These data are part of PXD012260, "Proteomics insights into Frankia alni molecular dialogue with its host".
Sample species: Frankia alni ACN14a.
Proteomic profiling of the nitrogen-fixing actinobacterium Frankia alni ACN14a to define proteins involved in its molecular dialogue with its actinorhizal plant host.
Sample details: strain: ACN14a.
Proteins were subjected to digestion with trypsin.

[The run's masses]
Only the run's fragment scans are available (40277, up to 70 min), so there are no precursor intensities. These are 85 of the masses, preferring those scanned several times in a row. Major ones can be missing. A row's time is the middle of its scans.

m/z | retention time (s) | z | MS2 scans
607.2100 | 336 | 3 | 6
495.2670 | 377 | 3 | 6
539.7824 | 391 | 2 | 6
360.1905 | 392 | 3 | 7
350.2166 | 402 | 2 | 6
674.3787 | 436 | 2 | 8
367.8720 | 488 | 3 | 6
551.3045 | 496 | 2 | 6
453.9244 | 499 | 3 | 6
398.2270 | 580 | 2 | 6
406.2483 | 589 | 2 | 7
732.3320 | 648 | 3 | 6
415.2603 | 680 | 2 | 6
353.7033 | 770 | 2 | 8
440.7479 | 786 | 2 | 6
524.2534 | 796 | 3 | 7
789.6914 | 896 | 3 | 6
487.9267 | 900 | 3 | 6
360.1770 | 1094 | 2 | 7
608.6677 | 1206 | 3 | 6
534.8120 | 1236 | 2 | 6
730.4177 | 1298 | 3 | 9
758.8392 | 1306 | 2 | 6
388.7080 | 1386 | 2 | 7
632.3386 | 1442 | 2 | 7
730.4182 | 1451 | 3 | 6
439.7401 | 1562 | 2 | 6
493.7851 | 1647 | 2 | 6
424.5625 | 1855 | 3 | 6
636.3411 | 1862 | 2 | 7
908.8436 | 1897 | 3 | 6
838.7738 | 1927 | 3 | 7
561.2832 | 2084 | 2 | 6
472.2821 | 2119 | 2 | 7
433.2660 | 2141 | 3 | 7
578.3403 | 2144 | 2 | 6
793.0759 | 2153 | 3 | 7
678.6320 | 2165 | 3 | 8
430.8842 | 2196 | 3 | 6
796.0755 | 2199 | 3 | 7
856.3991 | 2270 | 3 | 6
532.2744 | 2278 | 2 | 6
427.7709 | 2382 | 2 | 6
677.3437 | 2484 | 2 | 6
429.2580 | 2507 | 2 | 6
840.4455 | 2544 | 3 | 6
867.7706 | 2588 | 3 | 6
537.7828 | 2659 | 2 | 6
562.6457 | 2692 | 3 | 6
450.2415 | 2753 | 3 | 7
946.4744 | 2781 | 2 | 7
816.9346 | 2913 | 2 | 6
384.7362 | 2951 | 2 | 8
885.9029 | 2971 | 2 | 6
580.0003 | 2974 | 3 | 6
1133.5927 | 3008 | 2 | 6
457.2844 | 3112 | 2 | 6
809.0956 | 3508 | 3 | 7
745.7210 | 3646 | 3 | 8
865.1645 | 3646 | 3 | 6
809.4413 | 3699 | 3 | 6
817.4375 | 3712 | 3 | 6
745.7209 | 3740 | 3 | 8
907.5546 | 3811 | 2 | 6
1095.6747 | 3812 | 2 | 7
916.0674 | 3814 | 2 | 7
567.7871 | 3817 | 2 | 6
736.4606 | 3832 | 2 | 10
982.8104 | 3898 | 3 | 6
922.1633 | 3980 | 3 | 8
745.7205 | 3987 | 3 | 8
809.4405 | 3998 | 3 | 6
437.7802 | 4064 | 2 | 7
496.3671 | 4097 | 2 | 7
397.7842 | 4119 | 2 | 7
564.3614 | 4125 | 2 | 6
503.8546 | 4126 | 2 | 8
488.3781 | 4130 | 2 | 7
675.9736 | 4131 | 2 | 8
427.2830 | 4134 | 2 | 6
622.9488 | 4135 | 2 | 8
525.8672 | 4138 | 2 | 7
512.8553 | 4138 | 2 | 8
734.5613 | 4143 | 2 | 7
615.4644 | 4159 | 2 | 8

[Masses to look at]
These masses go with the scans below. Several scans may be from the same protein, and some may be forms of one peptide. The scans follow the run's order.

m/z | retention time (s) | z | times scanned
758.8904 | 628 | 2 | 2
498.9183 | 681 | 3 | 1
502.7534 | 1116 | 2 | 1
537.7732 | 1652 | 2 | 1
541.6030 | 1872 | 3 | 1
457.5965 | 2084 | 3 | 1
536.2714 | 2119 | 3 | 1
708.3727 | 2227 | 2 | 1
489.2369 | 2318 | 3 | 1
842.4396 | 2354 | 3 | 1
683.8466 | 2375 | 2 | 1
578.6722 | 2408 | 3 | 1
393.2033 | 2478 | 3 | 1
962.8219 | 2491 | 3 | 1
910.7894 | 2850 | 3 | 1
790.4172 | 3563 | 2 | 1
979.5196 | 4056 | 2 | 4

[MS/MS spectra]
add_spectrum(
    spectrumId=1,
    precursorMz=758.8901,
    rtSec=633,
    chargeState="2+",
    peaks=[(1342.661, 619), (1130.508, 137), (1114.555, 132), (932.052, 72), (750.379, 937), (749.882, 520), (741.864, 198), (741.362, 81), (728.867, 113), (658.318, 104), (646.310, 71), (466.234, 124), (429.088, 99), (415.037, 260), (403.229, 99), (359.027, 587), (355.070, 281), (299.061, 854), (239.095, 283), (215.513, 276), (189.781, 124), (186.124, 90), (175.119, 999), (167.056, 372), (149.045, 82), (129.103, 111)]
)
First choice: no confident match

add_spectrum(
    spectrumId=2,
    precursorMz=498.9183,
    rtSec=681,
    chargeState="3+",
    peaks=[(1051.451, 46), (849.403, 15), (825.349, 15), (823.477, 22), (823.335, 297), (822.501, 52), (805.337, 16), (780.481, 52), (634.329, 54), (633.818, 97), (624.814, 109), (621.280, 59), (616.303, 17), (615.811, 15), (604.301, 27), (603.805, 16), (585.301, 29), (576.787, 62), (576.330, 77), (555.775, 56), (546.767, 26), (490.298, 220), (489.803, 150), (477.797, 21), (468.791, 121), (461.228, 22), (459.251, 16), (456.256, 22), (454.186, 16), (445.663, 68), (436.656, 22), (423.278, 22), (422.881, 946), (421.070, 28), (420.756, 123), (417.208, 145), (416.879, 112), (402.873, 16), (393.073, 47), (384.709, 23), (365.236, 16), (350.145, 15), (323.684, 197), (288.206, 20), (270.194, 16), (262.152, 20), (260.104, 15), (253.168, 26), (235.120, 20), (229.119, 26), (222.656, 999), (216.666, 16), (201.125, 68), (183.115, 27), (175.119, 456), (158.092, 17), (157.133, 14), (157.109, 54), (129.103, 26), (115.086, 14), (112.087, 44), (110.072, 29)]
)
First choice: LDPHDRDSDLRR
Confidence: 99%
Source protein: Methyltransferase (FRAAL4484, Q0RHA5)
Matched peaks:
110.072 imm. H
112.087 imm. R-NH3
157.109 y1-H2O
158.092 y1-NH3
175.119 y1
201.125 a2
222.656 y3++
229.119 b2
323.684 y5++
350.145 DPH internal
422.881 y10+++
459.251 y7++
461.228 y11+++
576.787 y9-NH3++
585.301 y9++
624.814 y10-H2O++
633.818 y10++
1051.451 b9

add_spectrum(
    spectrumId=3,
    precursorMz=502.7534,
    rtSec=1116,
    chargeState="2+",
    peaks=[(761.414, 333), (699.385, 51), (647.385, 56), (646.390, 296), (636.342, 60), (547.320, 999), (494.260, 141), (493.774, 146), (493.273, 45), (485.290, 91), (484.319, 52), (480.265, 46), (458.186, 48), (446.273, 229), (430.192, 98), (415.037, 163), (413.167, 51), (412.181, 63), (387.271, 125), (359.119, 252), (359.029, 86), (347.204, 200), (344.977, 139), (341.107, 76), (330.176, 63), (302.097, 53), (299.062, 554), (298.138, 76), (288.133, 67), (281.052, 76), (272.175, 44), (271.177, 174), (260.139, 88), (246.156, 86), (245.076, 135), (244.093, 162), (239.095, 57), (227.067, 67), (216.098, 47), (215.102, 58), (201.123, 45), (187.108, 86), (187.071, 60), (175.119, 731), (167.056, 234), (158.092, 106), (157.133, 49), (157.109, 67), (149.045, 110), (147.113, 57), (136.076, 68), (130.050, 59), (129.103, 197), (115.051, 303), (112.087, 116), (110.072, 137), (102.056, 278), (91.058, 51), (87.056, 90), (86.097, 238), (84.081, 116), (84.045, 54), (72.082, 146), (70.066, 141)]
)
First choice: GGEDVTVTAR
Confidence: 99%
Source protein: 3-(3-hydroxy-phenyl)propionate hydroxylase, FAD/NAD(P)-binding (FRAAL3395, Q0RKB9)
Matched peaks:
72.082 imm. V
84.045 imm. E-H2O
87.056 a2
102.056 imm. E
112.087 imm. R-NH3
115.051 b2
157.109 y1-H2O
158.092 y1-NH3
175.119 y1
187.071 GE internal
187.108 DV-CO internal
201.123 VT internal
215.102 DV internal
216.098 a3
227.067 ED-H2O internal
244.093 b3
245.076 ED internal
246.156 y2
302.097 GED internal
330.176 y3-NH3
341.107 b4-H2O
347.204 y3
359.119 b4
430.192 a5
446.273 y4
458.186 b5
547.320 y5
646.390 y6
761.414 y7

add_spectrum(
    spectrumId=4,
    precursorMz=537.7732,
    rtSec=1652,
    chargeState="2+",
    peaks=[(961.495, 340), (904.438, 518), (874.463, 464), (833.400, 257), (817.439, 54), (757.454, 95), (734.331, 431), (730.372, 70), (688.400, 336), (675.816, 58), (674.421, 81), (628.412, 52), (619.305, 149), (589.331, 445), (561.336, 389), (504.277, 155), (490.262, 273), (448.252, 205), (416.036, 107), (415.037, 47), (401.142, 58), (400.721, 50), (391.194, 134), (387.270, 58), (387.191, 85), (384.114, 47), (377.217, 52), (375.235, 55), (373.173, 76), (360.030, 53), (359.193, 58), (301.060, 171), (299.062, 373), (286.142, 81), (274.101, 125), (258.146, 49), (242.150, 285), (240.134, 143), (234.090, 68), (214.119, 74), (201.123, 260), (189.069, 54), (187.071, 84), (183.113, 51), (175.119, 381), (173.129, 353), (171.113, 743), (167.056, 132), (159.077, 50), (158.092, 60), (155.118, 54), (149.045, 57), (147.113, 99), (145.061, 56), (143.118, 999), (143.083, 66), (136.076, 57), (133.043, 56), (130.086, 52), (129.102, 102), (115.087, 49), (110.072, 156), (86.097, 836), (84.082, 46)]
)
First choice: AVAVDDESLR
Confidence: 99%
Source protein: 3-(3-hydroxy-phenyl)propionate hydroxylase, FAD/NAD(P)-binding (FRAAL3395, Q0RKB9)
Matched peaks:
86.097 imm. L/I
143.118 a2
158.092 y1-NH3
171.113 b2
175.119 y1
242.150 b3
286.142 AVD internal
375.235 y3
504.277 y4
619.305 y5
734.331 y6
833.400 y7
904.438 y8
Probably co-isolated: LSGEVVVSER (2+), giving b2 201.123, b3 258.146, y3 391.194, y4 490.262, y5 589.331, y6 688.400, y7 817.439, y8 874.463, y9 961.495

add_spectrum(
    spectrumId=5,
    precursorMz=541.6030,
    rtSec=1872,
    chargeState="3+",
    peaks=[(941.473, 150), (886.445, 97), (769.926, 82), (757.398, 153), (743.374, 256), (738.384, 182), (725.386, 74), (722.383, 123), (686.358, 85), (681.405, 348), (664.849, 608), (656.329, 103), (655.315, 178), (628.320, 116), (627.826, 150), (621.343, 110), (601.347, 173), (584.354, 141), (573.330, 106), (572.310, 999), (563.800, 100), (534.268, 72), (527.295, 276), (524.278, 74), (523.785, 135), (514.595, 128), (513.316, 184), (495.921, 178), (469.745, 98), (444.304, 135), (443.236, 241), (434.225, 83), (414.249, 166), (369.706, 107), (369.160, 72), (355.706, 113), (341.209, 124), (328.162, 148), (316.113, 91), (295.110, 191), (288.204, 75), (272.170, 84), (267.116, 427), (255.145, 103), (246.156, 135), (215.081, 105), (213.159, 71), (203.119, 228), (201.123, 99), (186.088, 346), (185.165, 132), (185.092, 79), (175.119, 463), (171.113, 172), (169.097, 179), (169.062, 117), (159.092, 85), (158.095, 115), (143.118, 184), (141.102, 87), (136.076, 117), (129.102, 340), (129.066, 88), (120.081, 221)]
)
First choice: M[+15.9949]FGQPSVETADRLR
Confidence: 99%
Source protein: 3-(3-hydroxy-phenyl)propionate hydroxylase, FAD/NAD(P)-binding (FRAAL3395, Q0RKB9)
Matched peaks:
120.081 imm. F
158.095 y1-NH3
175.119 y1
267.116 a2
288.204 y2
295.110 b2
444.304 y3
523.785 y9++
563.800 y10-NH3++
572.310 y10++
627.826 y11-NH3++
656.329 y12-NH3++
664.849 y12++
738.384 y13++

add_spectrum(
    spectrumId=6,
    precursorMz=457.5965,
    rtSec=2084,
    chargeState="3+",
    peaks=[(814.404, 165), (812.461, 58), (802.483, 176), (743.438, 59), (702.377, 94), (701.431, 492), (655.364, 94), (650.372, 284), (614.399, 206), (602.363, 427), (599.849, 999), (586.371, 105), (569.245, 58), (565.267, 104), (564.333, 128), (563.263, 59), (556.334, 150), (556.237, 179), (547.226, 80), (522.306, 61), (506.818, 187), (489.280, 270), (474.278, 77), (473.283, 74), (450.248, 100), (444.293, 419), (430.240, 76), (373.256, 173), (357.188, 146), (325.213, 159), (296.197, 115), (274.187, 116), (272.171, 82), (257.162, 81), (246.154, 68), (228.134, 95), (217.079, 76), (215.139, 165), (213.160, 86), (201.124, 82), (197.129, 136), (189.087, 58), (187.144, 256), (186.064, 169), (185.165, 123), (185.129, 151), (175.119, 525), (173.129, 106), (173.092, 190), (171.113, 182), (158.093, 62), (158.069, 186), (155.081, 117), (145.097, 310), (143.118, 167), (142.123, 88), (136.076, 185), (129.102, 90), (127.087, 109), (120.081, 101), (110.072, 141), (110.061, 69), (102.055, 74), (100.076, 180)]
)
First choice: ATADRELGLAVVR
Confidence: 99%
Source protein: Amidohydrolase-related domain-containing protein (FRAAL3482, Q0RK34)
Matched peaks:
102.055 imm. E
145.097 a2
155.081 b2-H2O
158.093 y1-NH3
173.092 b2
175.119 y1
257.162 y2-NH3
274.187 y2
373.256 y3
444.293 y4
506.818 y9++
564.333 y10++
599.849 y11++
614.399 y6
650.372 y12++
814.404 b8

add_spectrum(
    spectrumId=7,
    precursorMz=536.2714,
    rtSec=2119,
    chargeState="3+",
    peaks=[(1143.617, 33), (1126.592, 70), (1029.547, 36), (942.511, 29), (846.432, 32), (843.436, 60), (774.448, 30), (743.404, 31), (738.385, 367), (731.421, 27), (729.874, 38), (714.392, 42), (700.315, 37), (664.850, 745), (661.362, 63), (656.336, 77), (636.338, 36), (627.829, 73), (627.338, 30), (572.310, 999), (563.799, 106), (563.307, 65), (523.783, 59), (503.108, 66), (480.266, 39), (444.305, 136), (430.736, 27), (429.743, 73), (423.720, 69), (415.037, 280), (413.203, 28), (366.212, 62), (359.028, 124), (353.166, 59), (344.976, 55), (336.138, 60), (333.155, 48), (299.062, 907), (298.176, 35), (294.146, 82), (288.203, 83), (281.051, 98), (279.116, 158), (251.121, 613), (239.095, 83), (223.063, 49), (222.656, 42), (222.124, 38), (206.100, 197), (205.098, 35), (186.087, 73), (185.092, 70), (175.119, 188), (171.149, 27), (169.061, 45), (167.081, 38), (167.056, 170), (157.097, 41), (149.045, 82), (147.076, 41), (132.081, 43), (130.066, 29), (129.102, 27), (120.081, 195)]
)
Against scan 5, the neutral mass is about 15.99 Da lighter. Shared peaks include that scan's y1, y2, y3, y9++, y10++, y12++ and y13++. Moved by the same mass: scan 5's b2 to 279.116.
First choice: MFGQPSVETADRLR
Confidence: 99%
Source protein: 3-(3-hydroxy-phenyl)propionate hydroxylase, FAD/NAD(P)-binding (FRAAL3395, Q0RKB9)
Matched peaks:
120.081 imm. F
157.097 PS-CO internal
167.081 PS-H2O internal
175.119 y1
185.092 PS internal
186.087 GQ internal
205.098 FG internal
222.656 y3++
251.121 a2
279.116 b2
288.203 y2
333.155 FGQ internal
336.138 b3
366.212 y6++
413.203 PSVE internal
430.736 y7++
444.305 y3
480.266 y8++
523.783 y9++
563.307 y10-H2O++
563.799 y10-NH3++
572.310 y10++
627.338 y11-H2O++
627.829 y11-NH3++
636.338 y11++
656.336 y12-NH3++
664.850 y12++
714.392 y6-NH3
729.874 y13-NH3++
731.421 y6
738.385 y13++
843.436 y7-NH3
1126.592 y10-NH3
1143.617 y10

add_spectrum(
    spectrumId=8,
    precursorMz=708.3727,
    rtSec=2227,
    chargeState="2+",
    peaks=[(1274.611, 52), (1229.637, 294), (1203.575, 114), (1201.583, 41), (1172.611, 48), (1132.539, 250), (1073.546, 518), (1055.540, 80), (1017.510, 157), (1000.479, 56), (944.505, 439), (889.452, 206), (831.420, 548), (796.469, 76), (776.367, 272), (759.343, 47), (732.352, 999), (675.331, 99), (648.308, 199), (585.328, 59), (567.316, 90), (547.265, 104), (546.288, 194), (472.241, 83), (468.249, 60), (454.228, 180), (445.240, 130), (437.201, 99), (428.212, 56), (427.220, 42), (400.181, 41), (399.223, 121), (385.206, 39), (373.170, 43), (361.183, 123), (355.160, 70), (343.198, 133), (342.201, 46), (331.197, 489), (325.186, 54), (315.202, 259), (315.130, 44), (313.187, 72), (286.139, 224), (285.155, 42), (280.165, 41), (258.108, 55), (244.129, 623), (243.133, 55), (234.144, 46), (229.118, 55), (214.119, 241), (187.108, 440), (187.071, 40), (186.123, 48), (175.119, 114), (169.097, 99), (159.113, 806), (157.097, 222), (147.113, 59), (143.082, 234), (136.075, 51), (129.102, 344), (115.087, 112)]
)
First choice: SVGVELVGETNPSK
Confidence: 99%
Source protein: 3-(3-hydroxy-phenyl)propionate hydroxylase, FAD/NAD(P)-binding (FRAAL3395, Q0RKB9)
Matched peaks:
129.102 y1-H2O
147.113 y1
157.097 VG internal
159.113 a2
169.097 b2-H2O
187.071 GE internal
187.108 b2
229.118 VE internal
234.144 y2
243.133 EL internal
244.129 b3
286.139 GVE internal
313.187 y3-H2O
315.202 a4
325.186 b4-H2O
331.197 y3
342.201 VEL internal
343.198 b4
385.206 VGVE internal
399.223 GVEL internal
428.212 y4-NH3
445.240 y4
454.228 b5-H2O
472.241 b5
546.288 y5
567.316 b6-H2O
585.328 b6
675.331 y6
732.352 y7
831.420 y8
944.505 y9
1055.540 y10-H2O
1073.546 y10
1172.611 y11
1229.637 y12
Probably co-isolated: AAAADQLQTWGER (2+), giving b2 143.082, y1 175.119, b3 214.119, b4 285.155, y3 361.183, b5 400.181, y4 547.265, y5 648.308, y6 776.367, y7 889.452, y8 1017.510, y9 1132.539, y10 1203.575, y11 1274.611

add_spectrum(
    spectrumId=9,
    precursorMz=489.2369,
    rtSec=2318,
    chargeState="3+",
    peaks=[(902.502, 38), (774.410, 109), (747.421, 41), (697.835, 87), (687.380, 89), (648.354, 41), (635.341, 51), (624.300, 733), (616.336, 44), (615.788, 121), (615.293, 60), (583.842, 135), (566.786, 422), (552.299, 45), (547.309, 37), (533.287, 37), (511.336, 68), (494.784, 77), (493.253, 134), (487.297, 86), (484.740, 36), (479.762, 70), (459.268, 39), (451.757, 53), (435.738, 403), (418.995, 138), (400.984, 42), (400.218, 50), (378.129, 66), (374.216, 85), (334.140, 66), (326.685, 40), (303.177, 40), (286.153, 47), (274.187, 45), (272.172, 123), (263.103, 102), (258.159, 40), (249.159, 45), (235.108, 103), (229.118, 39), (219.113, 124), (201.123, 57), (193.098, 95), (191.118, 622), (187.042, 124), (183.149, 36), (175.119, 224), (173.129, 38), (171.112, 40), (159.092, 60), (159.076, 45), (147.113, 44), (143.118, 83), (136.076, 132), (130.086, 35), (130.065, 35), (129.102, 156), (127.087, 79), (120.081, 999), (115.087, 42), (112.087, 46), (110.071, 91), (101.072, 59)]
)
First choice: AFDFDAFSHRPR
Confidence: 99%
Source protein: Amidohydrolase-related domain-containing protein (FRAAL3482, Q0RK34)
Matched peaks:
110.071 imm. H
112.087 imm. R-NH3
120.081 imm. F
175.119 y1
191.118 a2
219.113 b2
235.108 FS internal
263.103 FD internal
272.172 y2
326.685 y5++
334.140 b3
378.129 DFD internal
400.218 y6++
435.738 y7++
484.740 y8-NH3++
493.253 y8++
566.786 y9++
615.293 y10-H2O++
615.788 y10-NH3++
624.300 y10++
635.341 y5-NH3
697.835 y11++

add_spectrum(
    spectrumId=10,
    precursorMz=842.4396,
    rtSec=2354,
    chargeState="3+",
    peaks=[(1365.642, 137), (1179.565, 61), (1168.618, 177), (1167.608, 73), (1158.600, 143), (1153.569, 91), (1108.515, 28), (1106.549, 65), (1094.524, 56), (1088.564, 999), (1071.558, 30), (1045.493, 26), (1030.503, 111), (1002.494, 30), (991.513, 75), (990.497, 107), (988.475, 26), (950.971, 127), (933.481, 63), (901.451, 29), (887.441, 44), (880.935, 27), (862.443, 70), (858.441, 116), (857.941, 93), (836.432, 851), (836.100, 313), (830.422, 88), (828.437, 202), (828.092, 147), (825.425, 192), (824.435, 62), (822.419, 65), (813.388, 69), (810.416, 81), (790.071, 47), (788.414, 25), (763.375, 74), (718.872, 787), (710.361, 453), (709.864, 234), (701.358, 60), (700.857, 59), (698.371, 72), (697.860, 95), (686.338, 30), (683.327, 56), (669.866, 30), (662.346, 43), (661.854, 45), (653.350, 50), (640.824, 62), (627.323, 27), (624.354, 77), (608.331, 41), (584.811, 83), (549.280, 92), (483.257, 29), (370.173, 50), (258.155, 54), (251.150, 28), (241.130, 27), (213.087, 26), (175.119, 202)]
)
First choice: no confident match
Some peaks fit a peptide that may have been co-isolated: TRPGIMTGSEKPDYGAVVDIC[+57.0215]TR (3+), giving y1 175.119, b2 258.155, y4 549.280, y6 763.375, y7 862.443, b9 901.451, y8 933.481, b10 1030.503, y10 1153.569, b11 1158.600, y12 1365.642

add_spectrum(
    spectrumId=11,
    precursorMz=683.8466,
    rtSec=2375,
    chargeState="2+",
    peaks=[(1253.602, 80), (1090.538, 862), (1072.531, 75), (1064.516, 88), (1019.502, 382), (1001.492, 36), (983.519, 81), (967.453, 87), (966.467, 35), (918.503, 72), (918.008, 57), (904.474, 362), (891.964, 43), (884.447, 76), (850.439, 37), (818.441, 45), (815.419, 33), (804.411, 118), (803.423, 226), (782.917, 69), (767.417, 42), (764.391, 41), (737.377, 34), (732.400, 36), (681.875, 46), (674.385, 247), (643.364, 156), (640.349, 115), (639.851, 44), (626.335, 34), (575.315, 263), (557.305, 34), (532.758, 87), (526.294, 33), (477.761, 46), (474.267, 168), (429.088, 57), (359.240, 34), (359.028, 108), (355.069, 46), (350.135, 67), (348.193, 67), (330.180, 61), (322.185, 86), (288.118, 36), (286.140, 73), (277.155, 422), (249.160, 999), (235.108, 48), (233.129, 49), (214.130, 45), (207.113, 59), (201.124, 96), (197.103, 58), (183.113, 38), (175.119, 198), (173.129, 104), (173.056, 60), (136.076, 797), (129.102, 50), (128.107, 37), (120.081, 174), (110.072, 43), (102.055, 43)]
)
First choice: LYADTEVTGLER
Confidence: 99%
Source protein: 3-(3-hydroxy-phenyl)propionate hydroxylase, FAD/NAD(P)-binding (FRAAL3395, Q0RKB9)
Matched peaks:
102.055 imm. E
136.076 imm. Y
173.129 VT-CO internal
175.119 y1
183.113 VT-H2O internal
201.124 VT internal
207.113 YA-CO internal
235.108 YA internal
249.160 a2
277.155 b2
288.118 ADT internal
330.180 b3-H2O
348.193 b3
350.135 YAD internal
474.267 y4
557.305 y5-H2O
575.315 y5
674.385 y6
803.423 y7
904.474 y8
1001.492 y9-H2O
1019.502 y9
1072.531 y10-H2O
1090.538 y10
1253.602 y11
Probably co-isolated: VDAVVFTSSSTVR (2+), giving b3 286.140, y7 737.377, y8 884.447, y9 983.519

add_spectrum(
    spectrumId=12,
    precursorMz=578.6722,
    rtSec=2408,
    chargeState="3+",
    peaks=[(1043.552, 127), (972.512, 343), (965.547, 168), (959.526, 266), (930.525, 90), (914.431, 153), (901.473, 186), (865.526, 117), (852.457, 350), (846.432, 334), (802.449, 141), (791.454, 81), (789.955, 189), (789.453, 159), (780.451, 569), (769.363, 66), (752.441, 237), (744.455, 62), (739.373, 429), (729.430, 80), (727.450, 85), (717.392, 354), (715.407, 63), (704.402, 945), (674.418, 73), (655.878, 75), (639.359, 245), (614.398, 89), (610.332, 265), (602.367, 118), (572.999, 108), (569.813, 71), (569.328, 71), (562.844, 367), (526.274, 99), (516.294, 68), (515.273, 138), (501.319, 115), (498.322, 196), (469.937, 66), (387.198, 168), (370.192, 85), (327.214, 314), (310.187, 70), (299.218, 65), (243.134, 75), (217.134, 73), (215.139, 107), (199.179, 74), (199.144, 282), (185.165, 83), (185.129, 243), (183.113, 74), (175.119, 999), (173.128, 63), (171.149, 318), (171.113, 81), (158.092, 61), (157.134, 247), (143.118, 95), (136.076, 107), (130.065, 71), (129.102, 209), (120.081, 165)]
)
First choice: LGRPADEIIILRPDR
Confidence: 99%
Source protein: 3-(3-hydroxy-phenyl)propionate hydroxylase, FAD/NAD(P)-binding (FRAAL3395, Q0RKB9)
Matched peaks:
143.118 a2
158.092 y1-NH3
171.113 b2
175.119 y1
215.139 EI-CO internal
243.134 EI internal
299.218 a3
310.187 b3-NH3
327.214 b3
370.192 b7++
387.198 y3
469.937 y12+++
498.322 y8++
526.274 y4-NH3
562.844 y9++
572.999 precursor-NH3+++
610.332 b6
639.359 y5-NH3
655.878 y11++
704.402 y12++
739.373 b7
752.441 y6-NH3
780.451 b14++
802.449 y14-NH3++
852.457 b8
865.526 y7-NH3
965.547 b9

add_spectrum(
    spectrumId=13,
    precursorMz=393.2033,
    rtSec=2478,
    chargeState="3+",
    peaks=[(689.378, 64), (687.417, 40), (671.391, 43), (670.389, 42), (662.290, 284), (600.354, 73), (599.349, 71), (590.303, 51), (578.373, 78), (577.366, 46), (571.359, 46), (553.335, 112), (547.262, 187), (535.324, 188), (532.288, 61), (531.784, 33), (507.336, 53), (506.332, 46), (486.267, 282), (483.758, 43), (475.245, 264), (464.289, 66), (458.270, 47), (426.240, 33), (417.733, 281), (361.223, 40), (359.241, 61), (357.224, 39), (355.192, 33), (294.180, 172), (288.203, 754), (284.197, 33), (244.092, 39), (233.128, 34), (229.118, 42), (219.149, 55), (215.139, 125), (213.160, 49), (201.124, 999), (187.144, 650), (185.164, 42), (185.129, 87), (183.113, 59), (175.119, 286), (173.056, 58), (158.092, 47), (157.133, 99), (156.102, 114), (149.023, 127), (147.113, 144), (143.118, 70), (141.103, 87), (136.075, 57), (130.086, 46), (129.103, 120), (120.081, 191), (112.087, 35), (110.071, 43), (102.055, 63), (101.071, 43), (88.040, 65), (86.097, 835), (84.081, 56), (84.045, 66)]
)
First choice: DIDGAFRDLR
Confidence: 99%
Source protein: 3-(3-hydroxy-phenyl)propionate hydroxylase, FAD/NAD(P)-binding (FRAAL3395, Q0RKB9)
Matched peaks:
86.097 imm. L/I
88.040 a1
112.087 imm. R-NH3
120.081 imm. F
158.092 y1-NH3
173.056 DG internal
175.119 y1
201.124 a2
229.118 b2
244.092 DGA internal
288.203 y2
417.733 y7++
475.245 y8++
531.784 y9++
532.288 FRDL internal
689.378 y5-NH3
Probably co-isolated: RVTEIAIVFK (3+), giving y1 147.113, y2 294.180, b3 357.224, b4 486.267, y4 506.332, y5 577.366, b5 599.349, b6 670.389

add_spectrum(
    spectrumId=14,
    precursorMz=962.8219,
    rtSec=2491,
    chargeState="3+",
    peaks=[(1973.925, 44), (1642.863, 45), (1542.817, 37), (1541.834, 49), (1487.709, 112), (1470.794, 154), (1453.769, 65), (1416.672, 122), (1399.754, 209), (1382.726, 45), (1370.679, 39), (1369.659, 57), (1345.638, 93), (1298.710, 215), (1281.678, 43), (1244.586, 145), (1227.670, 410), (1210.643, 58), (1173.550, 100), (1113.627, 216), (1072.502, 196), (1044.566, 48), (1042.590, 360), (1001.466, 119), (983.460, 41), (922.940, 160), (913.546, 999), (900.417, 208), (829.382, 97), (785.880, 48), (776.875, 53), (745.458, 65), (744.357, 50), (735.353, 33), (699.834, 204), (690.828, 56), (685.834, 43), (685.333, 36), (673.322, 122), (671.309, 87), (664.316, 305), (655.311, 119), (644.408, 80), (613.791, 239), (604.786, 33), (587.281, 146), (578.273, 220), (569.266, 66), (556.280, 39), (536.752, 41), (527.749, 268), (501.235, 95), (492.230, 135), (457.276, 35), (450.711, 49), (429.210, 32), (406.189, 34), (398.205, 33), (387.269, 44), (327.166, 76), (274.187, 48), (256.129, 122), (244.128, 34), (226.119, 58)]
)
First choice: RGAAAEDSAATATATAATANAEPATGSLLVR
Confidence: 99%
Source protein: 3-(3-hydroxy-phenyl)propionate hydroxylase, FAD/NAD(P)-binding (FRAAL3395, Q0RKB9)
Matched peaks:
226.119 AAT-H2O internal
244.128 AAT internal
274.187 y2
327.166 PATG internal
387.269 y3
406.189 b9-H2O++
450.711 b10++
457.276 y9++
492.230 b11-H2O++
501.235 b11++
527.749 b12-H2O++
536.752 b12++
556.280 b6
578.273 b13-H2O++
587.281 b13++
613.791 b14-H2O++
644.408 y6
664.316 b15-H2O++
671.309 b7
673.322 b15++
699.834 b16-H2O++
735.353 b17-H2O++
744.357 b17++
745.458 y7
785.880 b18-H2O++
829.382 b9
900.417 b10
913.546 y9
922.940 b21++
983.460 b11-H2O
1001.466 b11
1042.590 y10
1072.502 b12
1113.627 y11
1173.550 b13
1210.643 y12-NH3
1227.670 y12
1244.586 b14
1281.678 y13-NH3
1298.710 y13
1345.638 b15
1382.726 y14-NH3
1399.754 y14
1416.672 b16
1453.769 y15-NH3
1470.794 y15
1487.709 b17
1541.834 y16
1642.863 y17
1973.925 b22

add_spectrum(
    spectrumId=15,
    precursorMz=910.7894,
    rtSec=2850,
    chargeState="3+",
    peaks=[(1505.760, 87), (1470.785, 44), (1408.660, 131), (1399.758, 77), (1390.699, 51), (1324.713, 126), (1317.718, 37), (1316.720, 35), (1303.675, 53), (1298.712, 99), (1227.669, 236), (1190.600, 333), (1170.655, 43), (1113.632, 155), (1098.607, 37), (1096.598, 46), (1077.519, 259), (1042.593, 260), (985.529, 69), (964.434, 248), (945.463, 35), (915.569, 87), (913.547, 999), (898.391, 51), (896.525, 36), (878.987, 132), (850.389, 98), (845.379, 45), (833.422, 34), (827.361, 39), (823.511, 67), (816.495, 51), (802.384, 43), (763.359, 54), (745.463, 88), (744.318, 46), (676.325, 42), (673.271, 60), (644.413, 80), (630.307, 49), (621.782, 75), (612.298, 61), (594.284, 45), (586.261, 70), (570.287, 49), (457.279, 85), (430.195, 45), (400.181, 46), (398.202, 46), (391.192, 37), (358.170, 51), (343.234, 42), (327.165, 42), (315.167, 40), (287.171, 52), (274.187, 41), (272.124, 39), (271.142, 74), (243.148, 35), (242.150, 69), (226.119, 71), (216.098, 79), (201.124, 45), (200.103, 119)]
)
Compared with scan 14, the neutral mass is about 156.10 Da lighter. Recurring here: scan 14's y9, y9++, y10, y11, y12, y13, y14 and y15. Shifted by that mass: scan 14's b6 to 400.181 (b5 here), b9 to 673.271 (b8 here), b10 to 744.318 (b9 here), b11 to 845.379 (b10 here).
First choice: GAAAEDSAATATATAATANAEPATGSLLVR
Confidence: 99%
Source protein: 3-(3-hydroxy-phenyl)propionate hydroxylase, FAD/NAD(P)-binding (FRAAL3395, Q0RKB9)
Matched peaks:
200.103 b3
201.124 SL internal
243.148 a4
271.142 b4
272.124 AAE internal
274.187 y2
327.165 PATG internal
400.181 b5
457.279 y9++
644.413 y6
673.271 b8
744.318 b9
745.463 y7
816.495 y8
827.361 b10-H2O
845.379 b10
896.525 y9-NH3
898.391 b11-H2O
913.547 y9
985.529 y21-NH3++
1042.593 y10
1096.598 y11-NH3
1113.632 y11
1227.669 y12
1298.712 y13
1399.758 y14
1470.785 y15
Probably co-isolated: SAGVDSIILNSSGEVSER (2+), giving b3 216.098, b4 315.167, y3 391.192, b5 430.195, b7 630.307, y6 676.325, y7 763.359, y8 850.389, y9 964.434, y10 1077.519, y11 1190.600

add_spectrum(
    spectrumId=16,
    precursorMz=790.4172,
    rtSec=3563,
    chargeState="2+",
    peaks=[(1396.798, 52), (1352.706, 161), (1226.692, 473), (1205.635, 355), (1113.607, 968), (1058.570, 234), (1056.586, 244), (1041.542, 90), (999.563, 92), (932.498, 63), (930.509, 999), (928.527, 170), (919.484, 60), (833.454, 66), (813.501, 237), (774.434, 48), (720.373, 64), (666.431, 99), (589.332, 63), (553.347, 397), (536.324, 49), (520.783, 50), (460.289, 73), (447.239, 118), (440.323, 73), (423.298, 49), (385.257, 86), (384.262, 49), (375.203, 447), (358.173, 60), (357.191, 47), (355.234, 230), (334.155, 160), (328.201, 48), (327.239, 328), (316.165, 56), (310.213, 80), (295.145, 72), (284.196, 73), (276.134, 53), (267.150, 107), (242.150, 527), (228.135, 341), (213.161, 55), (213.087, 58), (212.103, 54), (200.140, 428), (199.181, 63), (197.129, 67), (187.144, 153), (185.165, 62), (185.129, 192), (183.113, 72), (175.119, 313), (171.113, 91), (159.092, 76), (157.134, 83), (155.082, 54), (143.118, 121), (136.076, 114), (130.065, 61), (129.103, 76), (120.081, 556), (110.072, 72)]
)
First choice: NLFFQPLMEATLR
Confidence: 99%
Source protein: 3-(3-hydroxy-phenyl)propionate hydroxylase, FAD/NAD(P)-binding (FRAAL3395, Q0RKB9)
Matched peaks:
120.081 imm. F
175.119 y1
200.140 a2
228.135 b2
357.191 b3-H2O
358.173 b3-NH3
375.203 b3
460.289 y4
520.783 y9-H2O++
589.332 y5
720.373 y6
833.454 y7
930.509 y8
1041.542 y9-NH3
1058.570 y9
1205.635 y10
1352.706 y11
Probably co-isolated: LAGLLGGADFLPAPLR (2+), giving b2 185.129, b3 242.150, b4 355.234, y3 385.257, y5 553.347, y6 666.431, y7 813.501, y8 928.527, y9 999.563, y10 1056.586, y11 1113.607, y12 1226.692, y14 1396.798

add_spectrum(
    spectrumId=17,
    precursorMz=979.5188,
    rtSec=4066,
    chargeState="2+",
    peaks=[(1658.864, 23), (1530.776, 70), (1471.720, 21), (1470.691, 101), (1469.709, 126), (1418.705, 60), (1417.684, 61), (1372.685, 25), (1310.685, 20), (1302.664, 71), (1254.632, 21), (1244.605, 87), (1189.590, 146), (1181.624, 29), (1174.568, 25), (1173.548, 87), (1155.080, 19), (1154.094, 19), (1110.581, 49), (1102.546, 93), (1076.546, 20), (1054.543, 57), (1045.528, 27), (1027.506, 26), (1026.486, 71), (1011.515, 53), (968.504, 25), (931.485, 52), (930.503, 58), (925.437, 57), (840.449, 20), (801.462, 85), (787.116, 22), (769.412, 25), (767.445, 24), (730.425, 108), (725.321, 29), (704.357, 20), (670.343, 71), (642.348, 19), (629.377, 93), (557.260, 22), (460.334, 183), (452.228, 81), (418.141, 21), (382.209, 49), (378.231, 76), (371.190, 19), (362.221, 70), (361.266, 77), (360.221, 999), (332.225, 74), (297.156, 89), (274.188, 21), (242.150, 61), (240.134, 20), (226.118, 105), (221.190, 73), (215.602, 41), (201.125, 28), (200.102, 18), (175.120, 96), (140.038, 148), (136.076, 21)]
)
First choice: unassigned

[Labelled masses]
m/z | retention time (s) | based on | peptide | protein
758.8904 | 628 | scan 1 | no label | -
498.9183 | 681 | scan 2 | LDPHDRDSDLRR | Methyltransferase (Q0RHA5)
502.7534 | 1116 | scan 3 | GGEDVTVTAR | 3-(3-hydroxy-phenyl)propionate hydroxylase, FAD/NAD(P)-binding (Q0RKB9)
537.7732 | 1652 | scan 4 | AVAVDDESLR | 3-(3-hydroxy-phenyl)propionate hydroxylase, FAD/NAD(P)-binding (Q0RKB9)
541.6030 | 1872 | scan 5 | M[+15.9949]FGQPSVETADRLR | 3-(3-hydroxy-phenyl)propionate hydroxylase, FAD/NAD(P)-binding (Q0RKB9)
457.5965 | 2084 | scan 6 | ATADRELGLAVVR | Amidohydrolase-related domain-containing protein (Q0RK34)
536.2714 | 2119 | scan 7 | MFGQPSVETADRLR | 3-(3-hydroxy-phenyl)propionate hydroxylase, FAD/NAD(P)-binding (Q0RKB9)
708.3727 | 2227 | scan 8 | SVGVELVGETNPSK | 3-(3-hydroxy-phenyl)propionate hydroxylase, FAD/NAD(P)-binding (Q0RKB9)
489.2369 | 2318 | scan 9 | AFDFDAFSHRPR | Amidohydrolase-related domain-containing protein (Q0RK34)
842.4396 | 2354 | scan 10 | no label | -
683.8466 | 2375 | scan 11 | LYADTEVTGLER | 3-(3-hydroxy-phenyl)propionate hydroxylase, FAD/NAD(P)-binding (Q0RKB9)
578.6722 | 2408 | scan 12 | LGRPADEIIILRPDR | 3-(3-hydroxy-phenyl)propionate hydroxylase, FAD/NAD(P)-binding (Q0RKB9)
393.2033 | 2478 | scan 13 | DIDGAFRDLR | 3-(3-hydroxy-phenyl)propionate hydroxylase, FAD/NAD(P)-binding (Q0RKB9)
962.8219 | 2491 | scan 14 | RGAAAEDSAATATATAATANAEPATGSLLVR | 3-(3-hydroxy-phenyl)propionate hydroxylase, FAD/NAD(P)-binding (Q0RKB9)
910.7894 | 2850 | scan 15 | GAAAEDSAATATATAATANAEPATGSLLVR | 3-(3-hydroxy-phenyl)propionate hydroxylase, FAD/NAD(P)-binding (Q0RKB9)
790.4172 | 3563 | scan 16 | NLFFQPLMEATLR | 3-(3-hydroxy-phenyl)propionate hydroxylase, FAD/NAD(P)-binding (Q0RKB9)
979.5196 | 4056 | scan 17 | no label | -

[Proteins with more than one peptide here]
- Scans 3, 4, 5, 7, 8, 11, 12, 13, 14, 15 and 16: 10 peptides of 3-(3-hydroxy-phenyl)propionate hydroxylase, FAD/NAD(P)-binding (FRAAL3395, Q0RKB9). These scans cover residues 46-55, 102-114, 125-136, 148-157, 172-185, 408-421 and 471-526 of its 572 residues.
- Scans 6 and 9: 2 peptides of Amidohydrolase-related domain-containing protein (FRAAL3482, Q0RK34). These scans cover residues 119-131 and 372-383 of its 428 residues.